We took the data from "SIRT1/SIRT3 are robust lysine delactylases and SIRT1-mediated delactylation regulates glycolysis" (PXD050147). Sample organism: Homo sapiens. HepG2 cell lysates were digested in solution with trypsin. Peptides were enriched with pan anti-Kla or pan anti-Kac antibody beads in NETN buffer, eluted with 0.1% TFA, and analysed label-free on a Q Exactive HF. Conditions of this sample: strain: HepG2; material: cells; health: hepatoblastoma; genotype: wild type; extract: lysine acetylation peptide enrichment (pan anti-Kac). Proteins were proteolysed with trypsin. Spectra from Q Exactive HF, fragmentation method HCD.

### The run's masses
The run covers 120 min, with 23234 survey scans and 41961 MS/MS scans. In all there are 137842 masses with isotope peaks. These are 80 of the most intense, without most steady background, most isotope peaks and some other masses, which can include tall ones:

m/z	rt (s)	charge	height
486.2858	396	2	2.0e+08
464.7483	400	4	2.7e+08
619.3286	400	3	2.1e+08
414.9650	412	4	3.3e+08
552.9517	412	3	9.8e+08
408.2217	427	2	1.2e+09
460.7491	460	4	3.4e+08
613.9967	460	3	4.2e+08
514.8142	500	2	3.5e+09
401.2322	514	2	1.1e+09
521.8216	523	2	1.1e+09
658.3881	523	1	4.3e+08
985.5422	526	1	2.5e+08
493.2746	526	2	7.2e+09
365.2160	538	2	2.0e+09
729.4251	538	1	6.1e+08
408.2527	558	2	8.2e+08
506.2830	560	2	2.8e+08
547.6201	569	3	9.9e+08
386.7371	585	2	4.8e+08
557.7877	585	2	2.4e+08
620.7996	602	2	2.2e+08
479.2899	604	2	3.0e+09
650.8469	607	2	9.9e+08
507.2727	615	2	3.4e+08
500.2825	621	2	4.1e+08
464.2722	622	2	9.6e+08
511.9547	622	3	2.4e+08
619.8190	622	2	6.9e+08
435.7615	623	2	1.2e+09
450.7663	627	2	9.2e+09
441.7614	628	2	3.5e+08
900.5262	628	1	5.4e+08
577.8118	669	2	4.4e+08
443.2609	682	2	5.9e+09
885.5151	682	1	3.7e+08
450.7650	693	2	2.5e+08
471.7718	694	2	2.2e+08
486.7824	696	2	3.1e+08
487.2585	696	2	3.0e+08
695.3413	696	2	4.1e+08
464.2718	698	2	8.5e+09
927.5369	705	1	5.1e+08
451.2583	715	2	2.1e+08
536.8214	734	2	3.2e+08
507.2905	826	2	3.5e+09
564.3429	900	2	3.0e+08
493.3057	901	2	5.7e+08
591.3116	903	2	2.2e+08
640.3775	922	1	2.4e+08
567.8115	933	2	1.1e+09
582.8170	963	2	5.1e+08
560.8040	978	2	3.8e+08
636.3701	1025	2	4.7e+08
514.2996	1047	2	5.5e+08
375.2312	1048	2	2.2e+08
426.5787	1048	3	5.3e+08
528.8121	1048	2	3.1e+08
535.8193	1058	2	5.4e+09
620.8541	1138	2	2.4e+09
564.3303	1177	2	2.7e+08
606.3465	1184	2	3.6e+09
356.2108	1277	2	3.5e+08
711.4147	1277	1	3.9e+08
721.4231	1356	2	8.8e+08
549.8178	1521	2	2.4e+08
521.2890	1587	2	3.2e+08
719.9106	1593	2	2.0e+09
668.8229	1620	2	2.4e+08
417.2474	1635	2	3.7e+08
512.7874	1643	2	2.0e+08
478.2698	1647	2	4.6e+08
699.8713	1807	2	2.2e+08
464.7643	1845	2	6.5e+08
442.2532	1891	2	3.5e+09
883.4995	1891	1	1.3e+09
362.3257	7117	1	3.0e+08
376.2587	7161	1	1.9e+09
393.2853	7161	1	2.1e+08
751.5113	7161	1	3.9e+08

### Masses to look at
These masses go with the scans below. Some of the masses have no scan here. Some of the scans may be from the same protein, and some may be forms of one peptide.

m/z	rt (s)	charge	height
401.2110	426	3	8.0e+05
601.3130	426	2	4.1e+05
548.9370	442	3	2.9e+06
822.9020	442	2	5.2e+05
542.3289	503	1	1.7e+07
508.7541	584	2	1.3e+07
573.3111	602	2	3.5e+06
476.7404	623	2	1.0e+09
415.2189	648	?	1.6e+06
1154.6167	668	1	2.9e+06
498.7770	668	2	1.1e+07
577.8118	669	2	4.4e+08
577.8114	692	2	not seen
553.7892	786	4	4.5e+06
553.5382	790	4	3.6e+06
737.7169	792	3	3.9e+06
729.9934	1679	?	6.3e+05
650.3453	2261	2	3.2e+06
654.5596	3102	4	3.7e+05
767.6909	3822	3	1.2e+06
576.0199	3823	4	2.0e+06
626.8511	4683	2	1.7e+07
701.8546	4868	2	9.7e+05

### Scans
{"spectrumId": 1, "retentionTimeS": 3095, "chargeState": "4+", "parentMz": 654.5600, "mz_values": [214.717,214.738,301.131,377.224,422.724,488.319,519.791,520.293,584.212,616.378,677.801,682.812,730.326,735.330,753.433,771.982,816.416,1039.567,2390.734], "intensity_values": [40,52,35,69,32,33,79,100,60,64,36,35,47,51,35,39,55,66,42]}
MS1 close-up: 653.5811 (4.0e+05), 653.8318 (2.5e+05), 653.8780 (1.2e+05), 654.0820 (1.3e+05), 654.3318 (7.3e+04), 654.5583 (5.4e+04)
Peak identities:
m/z 488.319: y4
m/z 616.378: y5
m/z 753.433: y6
m/z 377.224: y6²⁺
m/z 735.330: y12²⁺
m/z 730.326: b6
Sequences that fit:
- ADKDYHFK(ac)VDNDENEHQLSLR, low
- ADK(ac)DYHFKVDNDENEHQLSLR, very low

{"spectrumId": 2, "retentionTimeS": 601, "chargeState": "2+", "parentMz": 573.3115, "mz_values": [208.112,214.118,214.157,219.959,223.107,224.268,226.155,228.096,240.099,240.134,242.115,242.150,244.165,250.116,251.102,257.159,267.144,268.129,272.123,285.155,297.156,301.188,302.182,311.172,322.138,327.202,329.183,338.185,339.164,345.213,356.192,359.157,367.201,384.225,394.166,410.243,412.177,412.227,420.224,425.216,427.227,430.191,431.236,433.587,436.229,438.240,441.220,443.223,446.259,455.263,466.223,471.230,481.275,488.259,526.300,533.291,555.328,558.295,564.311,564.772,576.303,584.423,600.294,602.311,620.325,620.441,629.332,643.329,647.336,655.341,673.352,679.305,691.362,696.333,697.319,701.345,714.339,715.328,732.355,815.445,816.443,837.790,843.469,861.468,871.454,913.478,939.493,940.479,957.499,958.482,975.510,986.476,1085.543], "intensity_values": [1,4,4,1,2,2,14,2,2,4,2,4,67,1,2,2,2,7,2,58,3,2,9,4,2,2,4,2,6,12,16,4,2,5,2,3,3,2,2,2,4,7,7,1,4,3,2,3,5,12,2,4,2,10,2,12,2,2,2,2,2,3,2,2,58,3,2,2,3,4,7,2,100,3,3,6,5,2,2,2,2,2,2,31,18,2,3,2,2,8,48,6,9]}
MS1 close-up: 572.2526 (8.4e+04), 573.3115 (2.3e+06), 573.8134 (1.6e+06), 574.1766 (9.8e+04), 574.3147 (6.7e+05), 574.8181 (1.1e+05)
Peak identities:
m/z 244.165: y2
m/z 345.213: y3
m/z 446.259: y4
m/z 533.291: y5
m/z 620.325: y6
m/z 691.362: y7
m/z 861.468: y8
m/z 431.236: y8²⁺
m/z 975.510: y9
m/z 488.259: y9²⁺
m/z 285.155: b3
m/z 455.263: b4
m/z 526.300: b5
m/z 226.155: y2-H2O
m/z 327.202: y3-H2O
m/z 602.311: y6-H2O
m/z 673.352: y7-H2O
m/z 957.499: y9-H2O
m/z 958.482: y9-NH3
m/z 267.144: b3-H2O
m/z 268.129: b3-NH3
m/z 443.223: b9-NH3²⁺
m/z 257.159: a3
m/z 564.311: precursor-H2O²⁺
m/z 214.118: internal-VN
m/z 214.157: internal-K(ac)A-CO
m/z 242.150: internal-K(ac)A
m/z 311.172: internal-K(ac)AS-H2O
m/z 329.183: internal-K(ac)AS
m/z 356.192: internal-NK(ac)A
m/z 384.225: internal-VNK(ac)
Sequences that fit:
- AVNK(ac)ASSTTPK, very high

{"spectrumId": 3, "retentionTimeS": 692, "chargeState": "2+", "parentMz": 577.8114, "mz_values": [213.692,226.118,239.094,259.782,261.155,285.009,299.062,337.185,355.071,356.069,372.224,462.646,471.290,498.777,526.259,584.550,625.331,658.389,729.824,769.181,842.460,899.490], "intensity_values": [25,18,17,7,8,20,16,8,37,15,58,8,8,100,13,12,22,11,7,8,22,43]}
Peak identities:
m/z 372.224: y3
m/z 471.290: y4
m/z 842.460: y8
m/z 899.490: y9
m/z 498.777: y10²⁺
m/z 226.118: internal-PQ
m/z 526.259: internal-PGGGSK(ac)
Sequences that fit:
- SAPGGGSK(ac)VPQK, high

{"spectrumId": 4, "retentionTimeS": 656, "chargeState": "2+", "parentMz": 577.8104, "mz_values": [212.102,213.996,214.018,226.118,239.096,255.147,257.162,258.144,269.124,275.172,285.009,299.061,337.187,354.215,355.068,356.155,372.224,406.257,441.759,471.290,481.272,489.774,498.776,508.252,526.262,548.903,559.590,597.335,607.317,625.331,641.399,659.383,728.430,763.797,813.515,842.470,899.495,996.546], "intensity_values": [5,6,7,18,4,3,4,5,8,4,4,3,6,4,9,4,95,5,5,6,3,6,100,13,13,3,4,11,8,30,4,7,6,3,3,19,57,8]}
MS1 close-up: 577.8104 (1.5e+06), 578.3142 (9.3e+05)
The same precursor as scan 3. The peaks in common include that scan's y3, y4, y8, y9 and y10²⁺.
Peak identities:
m/z 275.172: y2
m/z 372.224: y3
m/z 471.290: y4
m/z 641.399: y5
m/z 728.430: y6
m/z 842.470: y8
m/z 899.495: y9
m/z 996.546: y10
m/z 498.776: y10²⁺
m/z 257.162: y2-H2O
m/z 258.144: y2-NH3
m/z 354.215: y3-H2O
m/z 489.774: y10-H2O²⁺
m/z 212.102: internal-PGG
m/z 226.118: internal-PQ
m/z 269.124: internal-PGGG
m/z 356.155: internal-PGGGS
m/z 526.262: internal-PGGGSK(ac)
Sequences that fit:
- SAPGGGSK(ac)VPQK, very high

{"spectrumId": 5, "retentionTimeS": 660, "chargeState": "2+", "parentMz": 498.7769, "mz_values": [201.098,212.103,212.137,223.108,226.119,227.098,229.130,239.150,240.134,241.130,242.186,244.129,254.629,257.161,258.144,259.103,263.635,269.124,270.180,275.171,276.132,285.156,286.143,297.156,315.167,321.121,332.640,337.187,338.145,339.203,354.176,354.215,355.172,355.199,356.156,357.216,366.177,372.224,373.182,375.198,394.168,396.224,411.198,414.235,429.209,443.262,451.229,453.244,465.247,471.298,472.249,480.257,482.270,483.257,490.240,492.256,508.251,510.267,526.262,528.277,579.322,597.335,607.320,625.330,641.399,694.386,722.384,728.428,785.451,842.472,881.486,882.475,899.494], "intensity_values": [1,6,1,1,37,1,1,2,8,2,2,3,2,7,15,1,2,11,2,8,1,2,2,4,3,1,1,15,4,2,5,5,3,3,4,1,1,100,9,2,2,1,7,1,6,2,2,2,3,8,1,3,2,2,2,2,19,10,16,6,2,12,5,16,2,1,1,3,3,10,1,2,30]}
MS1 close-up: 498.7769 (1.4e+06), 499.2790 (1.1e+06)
Compared with scan 4, the neutral mass is about 158.07 Da lighter. The two peak together, so the shorter may have broken off the longer in the ion source. Recurring here: that scan's y2, y3, y5, y6, y8 and y9.
Peak identities:
m/z 275.171: y2
m/z 372.224: y3
m/z 641.399: y5
m/z 728.428: y6
m/z 785.451: y7
m/z 842.472: y8
m/z 899.494: y9
m/z 212.103: b3
m/z 269.124: b4
m/z 356.156: b5
m/z 526.262: b6
m/z 263.635: b6²⁺
m/z 625.330: b7
m/z 722.384: b8
m/z 257.161: y2-H2O
m/z 258.144: y2-NH3
m/z 354.215: y3-H2O
m/z 355.199: y3-NH3
m/z 881.486: y9-H2O
m/z 882.475: y9-NH3
m/z 338.145: b5-H2O
m/z 508.251: b6-H2O
m/z 254.629: b6-H2O²⁺
m/z 607.320: b7-H2O
m/z 241.130: a4
m/z 597.335: a7
m/z 694.386: a8
m/z 226.119: internal-PQ
m/z 242.186: internal-K(ac)V-CO
m/z 259.103: internal-GGGS
m/z 270.180: internal-K(ac)V
m/z 297.156: internal-GSK(ac)-H2O
m/z 315.167: internal-GSK(ac)
m/z 414.235: internal-GSK(ac)V
Sequences that fit:
- PGGGSK(ac)VPQK, very high

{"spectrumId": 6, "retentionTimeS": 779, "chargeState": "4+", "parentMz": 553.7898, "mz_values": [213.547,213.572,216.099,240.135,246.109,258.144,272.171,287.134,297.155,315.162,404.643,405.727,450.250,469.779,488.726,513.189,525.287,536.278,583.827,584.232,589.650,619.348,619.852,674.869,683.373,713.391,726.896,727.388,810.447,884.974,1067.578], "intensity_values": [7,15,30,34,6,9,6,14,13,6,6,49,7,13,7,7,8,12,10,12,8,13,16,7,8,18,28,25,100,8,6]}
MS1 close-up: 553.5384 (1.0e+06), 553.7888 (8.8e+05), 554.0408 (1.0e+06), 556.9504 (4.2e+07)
Peak identities:
m/z 272.171: y2
m/z 713.391: y6
m/z 810.447: y7
m/z 405.727: y7²⁺
m/z 469.779: y8²⁺
m/z 1067.578: y9
m/z 583.827: y10²⁺
m/z 619.348: y11²⁺
m/z 683.373: y12²⁺
m/z 726.896: y13²⁺
m/z 589.650: y16³⁺
m/z 246.109: b3
m/z 525.287: y9-H2O²⁺
m/z 674.869: y12-NH3²⁺
m/z 216.099: internal-SQ
m/z 240.135: internal-SK(ac)-H2O
m/z 258.144: internal-SK(ac)
m/z 287.134: internal-ASQ
m/z 619.852: y11²⁺ iso1
Sequences that fit:
- SASQAGSK(ac)SQAVEKPPSEKPR picked at isotope +1, very high

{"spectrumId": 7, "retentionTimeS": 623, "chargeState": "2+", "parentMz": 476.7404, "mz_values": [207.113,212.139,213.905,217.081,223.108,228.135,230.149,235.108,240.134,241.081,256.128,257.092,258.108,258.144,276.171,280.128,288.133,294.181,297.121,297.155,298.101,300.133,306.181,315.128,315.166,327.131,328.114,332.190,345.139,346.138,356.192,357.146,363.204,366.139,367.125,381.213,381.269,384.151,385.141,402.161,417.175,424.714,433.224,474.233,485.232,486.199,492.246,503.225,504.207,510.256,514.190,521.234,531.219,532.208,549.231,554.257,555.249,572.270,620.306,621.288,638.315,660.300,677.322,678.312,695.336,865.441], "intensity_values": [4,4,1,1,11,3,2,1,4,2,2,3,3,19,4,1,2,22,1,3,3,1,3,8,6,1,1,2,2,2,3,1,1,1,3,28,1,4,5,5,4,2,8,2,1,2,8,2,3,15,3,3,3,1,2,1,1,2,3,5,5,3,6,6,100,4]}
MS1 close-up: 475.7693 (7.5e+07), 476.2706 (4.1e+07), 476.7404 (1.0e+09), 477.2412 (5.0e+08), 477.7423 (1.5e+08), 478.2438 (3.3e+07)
Peak identities:
m/z 294.181: y2
m/z 381.213: y3
m/z 510.256: y4
m/z 638.315: y5
m/z 695.336: y6
m/z 865.441: y7
m/z 433.224: y7²⁺
m/z 258.144: b2
m/z 315.166: b3
m/z 572.270: b5
m/z 276.171: y2-H2O
m/z 363.204: y3-H2O
m/z 492.246: y4-H2O
m/z 620.306: y5-H2O
m/z 621.288: y5-NH3
m/z 677.322: y6-H2O
m/z 678.312: y6-NH3
m/z 424.714: y7-NH3²⁺
m/z 240.134: b2-H2O
m/z 297.155: b3-H2O
m/z 554.257: b5-H2O
m/z 230.149: a2
m/z 207.113: internal-SF-CO
m/z 217.081: internal-ES
m/z 228.135: internal-K(ac)G
m/z 235.108: internal-SF
m/z 258.108: internal-QE
m/z 297.121: internal-GQE-H2O
m/z 315.128: internal-GQE
m/z 327.131: internal-QES-H2O
m/z 345.139: internal-QES
m/z 356.192: internal-K(ac)GQ
m/z 402.161: internal-GQES
m/z 485.232: internal-K(ac)GQE
Sequences that fit:
- SK(ac)GQESFK, very high

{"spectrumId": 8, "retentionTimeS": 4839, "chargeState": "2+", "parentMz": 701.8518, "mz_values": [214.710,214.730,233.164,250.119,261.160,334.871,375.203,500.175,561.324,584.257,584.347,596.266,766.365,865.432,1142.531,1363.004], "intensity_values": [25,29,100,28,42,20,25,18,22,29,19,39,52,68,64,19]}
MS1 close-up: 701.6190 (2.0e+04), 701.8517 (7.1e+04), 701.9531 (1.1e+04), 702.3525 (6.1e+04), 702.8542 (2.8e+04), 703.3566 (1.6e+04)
Peak identities:
m/z 596.266: y4
m/z 766.365: y5
m/z 865.432: y6
m/z 1142.531: y8
m/z 261.160: b2
m/z 375.203: b3
m/z 233.164: a2
Sequences that fit:
- FINYVK(ac)NC(cam)FR, very high

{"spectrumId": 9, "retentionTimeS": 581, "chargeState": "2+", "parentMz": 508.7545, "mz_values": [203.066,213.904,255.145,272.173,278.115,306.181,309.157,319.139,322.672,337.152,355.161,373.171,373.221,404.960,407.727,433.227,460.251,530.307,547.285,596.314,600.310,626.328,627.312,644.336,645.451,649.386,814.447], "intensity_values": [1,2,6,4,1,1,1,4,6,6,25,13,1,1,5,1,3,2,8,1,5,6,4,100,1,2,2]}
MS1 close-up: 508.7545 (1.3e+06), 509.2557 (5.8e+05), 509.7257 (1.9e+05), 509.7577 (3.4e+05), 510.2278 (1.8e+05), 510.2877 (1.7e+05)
Peak identities:
m/z 272.173: y2
m/z 373.221: y3
m/z 460.251: y4
m/z 547.285: y5
m/z 644.336: y6
m/z 322.672: y6²⁺
m/z 814.447: y7
m/z 407.727: y7²⁺
m/z 203.066: b2
m/z 373.171: b3
m/z 255.145: y2-NH3
m/z 626.328: y6-H2O
m/z 627.312: y6-NH3
m/z 355.161: b3-H2O
Sequences that fit:
- DSK(ac)PSSTPR, very high

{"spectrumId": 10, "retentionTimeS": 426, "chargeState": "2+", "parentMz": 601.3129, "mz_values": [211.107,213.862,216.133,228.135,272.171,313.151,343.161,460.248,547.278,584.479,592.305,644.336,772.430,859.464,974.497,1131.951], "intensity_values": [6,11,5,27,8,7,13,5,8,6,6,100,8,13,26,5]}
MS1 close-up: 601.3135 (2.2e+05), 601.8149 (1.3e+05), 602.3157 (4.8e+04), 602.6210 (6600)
Against scan 9, this peptide measures about 185.12 Da heavier. Recurring here: scan 9's y2, y4, y5 and y6.
Peak identities:
m/z 272.171: y2
m/z 460.248: y4
m/z 547.278: y5
m/z 644.336: y6
m/z 772.430: y7
m/z 859.464: y8
m/z 974.497: y9
m/z 228.135: b2
m/z 343.161: b3
m/z 211.107: b2-NH3
m/z 592.305: precursor-H2O²⁺
m/z 216.133: internal-SK
Sequences that fit:
- GK(ac)DSKPSSTPR, very high

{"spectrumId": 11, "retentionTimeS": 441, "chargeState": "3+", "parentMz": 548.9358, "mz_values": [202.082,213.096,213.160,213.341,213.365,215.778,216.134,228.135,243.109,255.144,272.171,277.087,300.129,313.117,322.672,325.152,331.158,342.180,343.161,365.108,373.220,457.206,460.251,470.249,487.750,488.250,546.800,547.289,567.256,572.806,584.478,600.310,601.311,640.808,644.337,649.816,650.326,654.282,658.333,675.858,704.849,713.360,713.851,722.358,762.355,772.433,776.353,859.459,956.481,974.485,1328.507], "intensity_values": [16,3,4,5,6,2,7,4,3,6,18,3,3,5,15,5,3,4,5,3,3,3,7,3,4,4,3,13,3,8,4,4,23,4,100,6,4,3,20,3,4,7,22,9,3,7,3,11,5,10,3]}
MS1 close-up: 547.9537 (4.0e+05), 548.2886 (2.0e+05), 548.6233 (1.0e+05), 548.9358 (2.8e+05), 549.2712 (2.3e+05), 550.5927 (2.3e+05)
Compared with scan 10, the neutral mass is about 443.17 Da heavier. Recurring here: that scan's y2, y4, y5, y6, y7, y8 and y9.
Peak identities:
m/z 272.171: y2
m/z 373.220: y3
m/z 460.251: y4
m/z 547.289: y5
m/z 644.337: y6
m/z 322.672: y6²⁺
m/z 772.433: y7
m/z 859.459: y8
m/z 974.485: y9
m/z 487.750: y9²⁺
m/z 572.806: y10²⁺
m/z 601.311: y11²⁺
m/z 658.333: y12²⁺
m/z 722.358: y13²⁺
m/z 202.082: b2
m/z 255.144: y2-NH3
m/z 956.481: y9-H2O
m/z 649.816: y12-NH3²⁺
m/z 713.360: y13-H2O²⁺
m/z 713.851: y13-NH3²⁺
m/z 313.117: b3-NH3
m/z 654.282: b6-NH3
m/z 216.134: internal-SK
m/z 228.135: internal-GK(ac)
m/z 243.109: internal-NQ
m/z 300.129: internal-QNG
m/z 342.180: internal-NGK(ac)
m/z 343.161: internal-GK(ac)D
m/z 457.206: internal-NGK(ac)D
m/z 488.250: y9²⁺ iso1
Sequences that fit:
- SNQNGK(ac)DSKPSSTPR, very high

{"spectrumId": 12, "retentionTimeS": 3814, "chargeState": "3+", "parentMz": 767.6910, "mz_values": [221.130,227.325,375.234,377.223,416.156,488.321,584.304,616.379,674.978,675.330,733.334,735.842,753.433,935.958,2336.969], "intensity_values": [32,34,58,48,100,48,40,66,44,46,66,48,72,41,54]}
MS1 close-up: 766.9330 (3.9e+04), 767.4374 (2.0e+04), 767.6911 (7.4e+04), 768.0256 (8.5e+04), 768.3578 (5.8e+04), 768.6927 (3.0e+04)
Peak identities:
m/z 375.234: y3
m/z 488.321: y4
m/z 616.379: y5
m/z 753.433: y6
m/z 377.223: y6²⁺
m/z 416.156: b3
m/z 733.334: b5
Sequences that fit:
- DYHFK(ac)VDNDENEHQLSLR, high

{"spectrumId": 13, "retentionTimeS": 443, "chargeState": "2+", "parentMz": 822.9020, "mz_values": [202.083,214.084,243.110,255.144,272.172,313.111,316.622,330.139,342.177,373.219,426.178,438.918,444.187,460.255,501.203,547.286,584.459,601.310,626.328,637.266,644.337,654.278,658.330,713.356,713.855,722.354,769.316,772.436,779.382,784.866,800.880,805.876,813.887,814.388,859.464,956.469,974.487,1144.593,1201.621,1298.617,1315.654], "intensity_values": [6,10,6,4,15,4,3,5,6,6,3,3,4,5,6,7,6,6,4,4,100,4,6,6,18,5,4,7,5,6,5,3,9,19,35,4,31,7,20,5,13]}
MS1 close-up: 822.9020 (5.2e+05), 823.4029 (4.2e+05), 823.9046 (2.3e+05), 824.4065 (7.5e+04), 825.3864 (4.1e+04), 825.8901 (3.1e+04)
The same neutral mass as scan 11, in a different charge state and at about the same time. Recurring here: that scan's y5, y6, y7, y8, y9, y11²⁺, y12²⁺ and y13²⁺.
Peak identities:
m/z 272.172: y2
m/z 373.219: y3
m/z 460.255: y4
m/z 547.286: y5
m/z 644.337: y6
m/z 772.436: y7
m/z 859.464: y8
m/z 974.487: y9
m/z 1144.593: y10
m/z 1201.621: y11
m/z 601.310: y11²⁺
m/z 1315.654: y12
m/z 658.330: y12²⁺
m/z 722.354: y13²⁺
m/z 779.382: y14²⁺
m/z 202.083: b2
m/z 330.139: b3
m/z 444.187: b4
m/z 501.203: b5
m/z 255.144: y2-NH3
m/z 626.328: y6-H2O
m/z 956.469: y9-H2O
m/z 1298.617: y12-NH3
m/z 713.356: y13-H2O²⁺
m/z 713.855: y13-NH3²⁺
m/z 313.111: b3-NH3
m/z 426.178: b4-H2O
m/z 654.278: b6-NH3
m/z 769.316: b7-NH3
m/z 813.887: precursor-H2O²⁺
m/z 814.388: precursor-NH3²⁺
m/z 243.110: internal-NQ
m/z 342.177: internal-NGK(ac)
Sequences that fit:
- SNQNGK(ac)DSKPSSTPR, very high

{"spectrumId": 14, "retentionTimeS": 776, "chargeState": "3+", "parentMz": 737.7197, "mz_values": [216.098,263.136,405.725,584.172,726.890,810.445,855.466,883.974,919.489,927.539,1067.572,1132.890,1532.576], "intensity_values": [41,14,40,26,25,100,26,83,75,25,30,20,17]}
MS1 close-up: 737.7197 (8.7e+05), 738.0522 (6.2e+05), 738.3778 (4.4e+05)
Peak identities:
m/z 810.445: y7
m/z 405.725: y7²⁺
m/z 1067.572: y9
m/z 726.890: y13²⁺
m/z 855.466: y15²⁺
m/z 883.974: y16²⁺
m/z 919.489: y17²⁺
m/z 216.098: internal-SQ
Sequences that fit:
- SASQAGSK(ac)SQAVEKPPSEKPR, high

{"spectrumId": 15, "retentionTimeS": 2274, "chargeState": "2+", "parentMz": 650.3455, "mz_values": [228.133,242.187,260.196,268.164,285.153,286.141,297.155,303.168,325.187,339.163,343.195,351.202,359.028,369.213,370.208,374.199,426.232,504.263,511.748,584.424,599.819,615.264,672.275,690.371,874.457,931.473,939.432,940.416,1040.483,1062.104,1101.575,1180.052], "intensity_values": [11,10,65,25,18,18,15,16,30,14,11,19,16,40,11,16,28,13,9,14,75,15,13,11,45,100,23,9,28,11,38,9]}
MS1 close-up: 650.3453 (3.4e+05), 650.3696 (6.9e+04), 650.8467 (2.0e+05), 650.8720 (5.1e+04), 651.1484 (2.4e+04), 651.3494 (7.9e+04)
Peak identities:
m/z 260.196: y2
m/z 504.263: y4
m/z 690.371: y6
m/z 874.457: y8
m/z 931.473: y9
m/z 1101.575: y10
m/z 599.819: y11²⁺
m/z 369.213: b3
m/z 426.232: b4
m/z 1040.483: b10
m/z 242.187: y2-H2O
m/z 351.202: b3-H2O
m/z 297.155: b6-NH3²⁺
m/z 511.748: b10-H2O²⁺
m/z 228.133: internal-K(ac)G
m/z 268.164: internal-PK(ac)
m/z 325.187: internal-PK(ac)G
m/z 615.264: internal-PSSVED
Sequences that fit:
- TPK(ac)GPSSVEDIK, very high

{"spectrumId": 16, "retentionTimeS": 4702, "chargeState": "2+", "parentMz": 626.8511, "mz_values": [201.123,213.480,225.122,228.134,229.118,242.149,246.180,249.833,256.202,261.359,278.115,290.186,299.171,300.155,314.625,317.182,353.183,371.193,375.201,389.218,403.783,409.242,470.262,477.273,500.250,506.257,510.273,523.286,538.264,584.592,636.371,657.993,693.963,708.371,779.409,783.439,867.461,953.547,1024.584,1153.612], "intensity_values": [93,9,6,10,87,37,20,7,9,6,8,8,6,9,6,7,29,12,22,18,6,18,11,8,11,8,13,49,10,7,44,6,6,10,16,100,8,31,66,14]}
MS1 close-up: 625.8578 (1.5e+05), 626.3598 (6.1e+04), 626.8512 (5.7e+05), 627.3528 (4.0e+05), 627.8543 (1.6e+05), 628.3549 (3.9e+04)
Peak identities:
m/z 246.180: y2
m/z 409.242: y3
m/z 523.286: y4
m/z 636.371: y5
m/z 783.439: y6
m/z 953.547: y7
m/z 477.273: y7²⁺
m/z 1024.584: y8
m/z 1153.612: y9
m/z 229.118: b2
m/z 300.155: b3
m/z 470.262: b4
m/z 506.257: y4-NH3
m/z 201.123: a2
m/z 228.134: internal-IN
m/z 242.149: internal-AK(ac)
m/z 278.115: internal-NY
m/z 353.183: internal-EAK(ac)-H2O
m/z 371.193: internal-EAK(ac)
m/z 375.201: internal-FIN
m/z 389.218: internal-AK(ac)F
m/z 538.264: internal-FINY
Sequences that fit:
- VEAK(ac)FINYVK, very high

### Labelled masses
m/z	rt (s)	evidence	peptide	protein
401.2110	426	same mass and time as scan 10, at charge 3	GK(ac)DSKPSSTPR	NPM1
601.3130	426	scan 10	GK(ac)DSKPSSTPR	NPM1
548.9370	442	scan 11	SNQNGK(ac)DSKPSSTPR	NPM1
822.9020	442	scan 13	SNQNGK(ac)DSKPSSTPR	NPM1
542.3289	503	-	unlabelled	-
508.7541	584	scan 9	DSK(ac)PSSTPR	NPM1
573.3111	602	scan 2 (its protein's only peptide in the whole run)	AVNK(ac)ASSTTPK	THOC2 (rests on one peptide)
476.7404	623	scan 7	SK(ac)GQESFK	NPM1
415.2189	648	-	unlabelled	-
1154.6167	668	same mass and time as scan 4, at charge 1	SAPGGGSK(ac)VPQK	NPM1
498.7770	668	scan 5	PGGGSK(ac)VPQK	NPM1
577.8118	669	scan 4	SAPGGGSK(ac)VPQK	NPM1
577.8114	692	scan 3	SAPGGGSK(ac)VPQK	NPM1
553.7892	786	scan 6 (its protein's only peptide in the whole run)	SASQAGSK(ac)SQAVEKPPSEKPR picked at isotope +1	CENPV (rests on one peptide)
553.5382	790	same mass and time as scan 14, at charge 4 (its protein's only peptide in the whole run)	SASQAGSK(ac)SQAVEKPPSEKPR	CENPV (rests on one peptide)
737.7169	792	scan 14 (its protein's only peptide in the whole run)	SASQAGSK(ac)SQAVEKPPSEKPR	CENPV (rests on one peptide)
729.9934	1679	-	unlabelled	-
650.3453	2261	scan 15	TPK(ac)GPSSVEDIK	NPM1
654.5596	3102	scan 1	ADKDYHFK(ac)VDNDENEHQLSLR (site uncertain)	NPM1
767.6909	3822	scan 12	DYHFK(ac)VDNDENEHQLSLR	NPM1
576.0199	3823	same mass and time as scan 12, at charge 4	DYHFK(ac)VDNDENEHQLSLR	NPM1
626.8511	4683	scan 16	VEAK(ac)FINYVK	NPM1
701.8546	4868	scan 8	FINYVK(ac)NC(cam)FR	NPM1

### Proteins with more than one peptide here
- Scans 1, 3, 4, 5, 7, 8, 9, 10, 11, 12, 13, 15 and 16: 11 peptides of Nucleophosmin (NPM1, P06748). These scans cover residues 25-45, 143-154, 207-229, 237-248 and 264-277 of its 294 residues.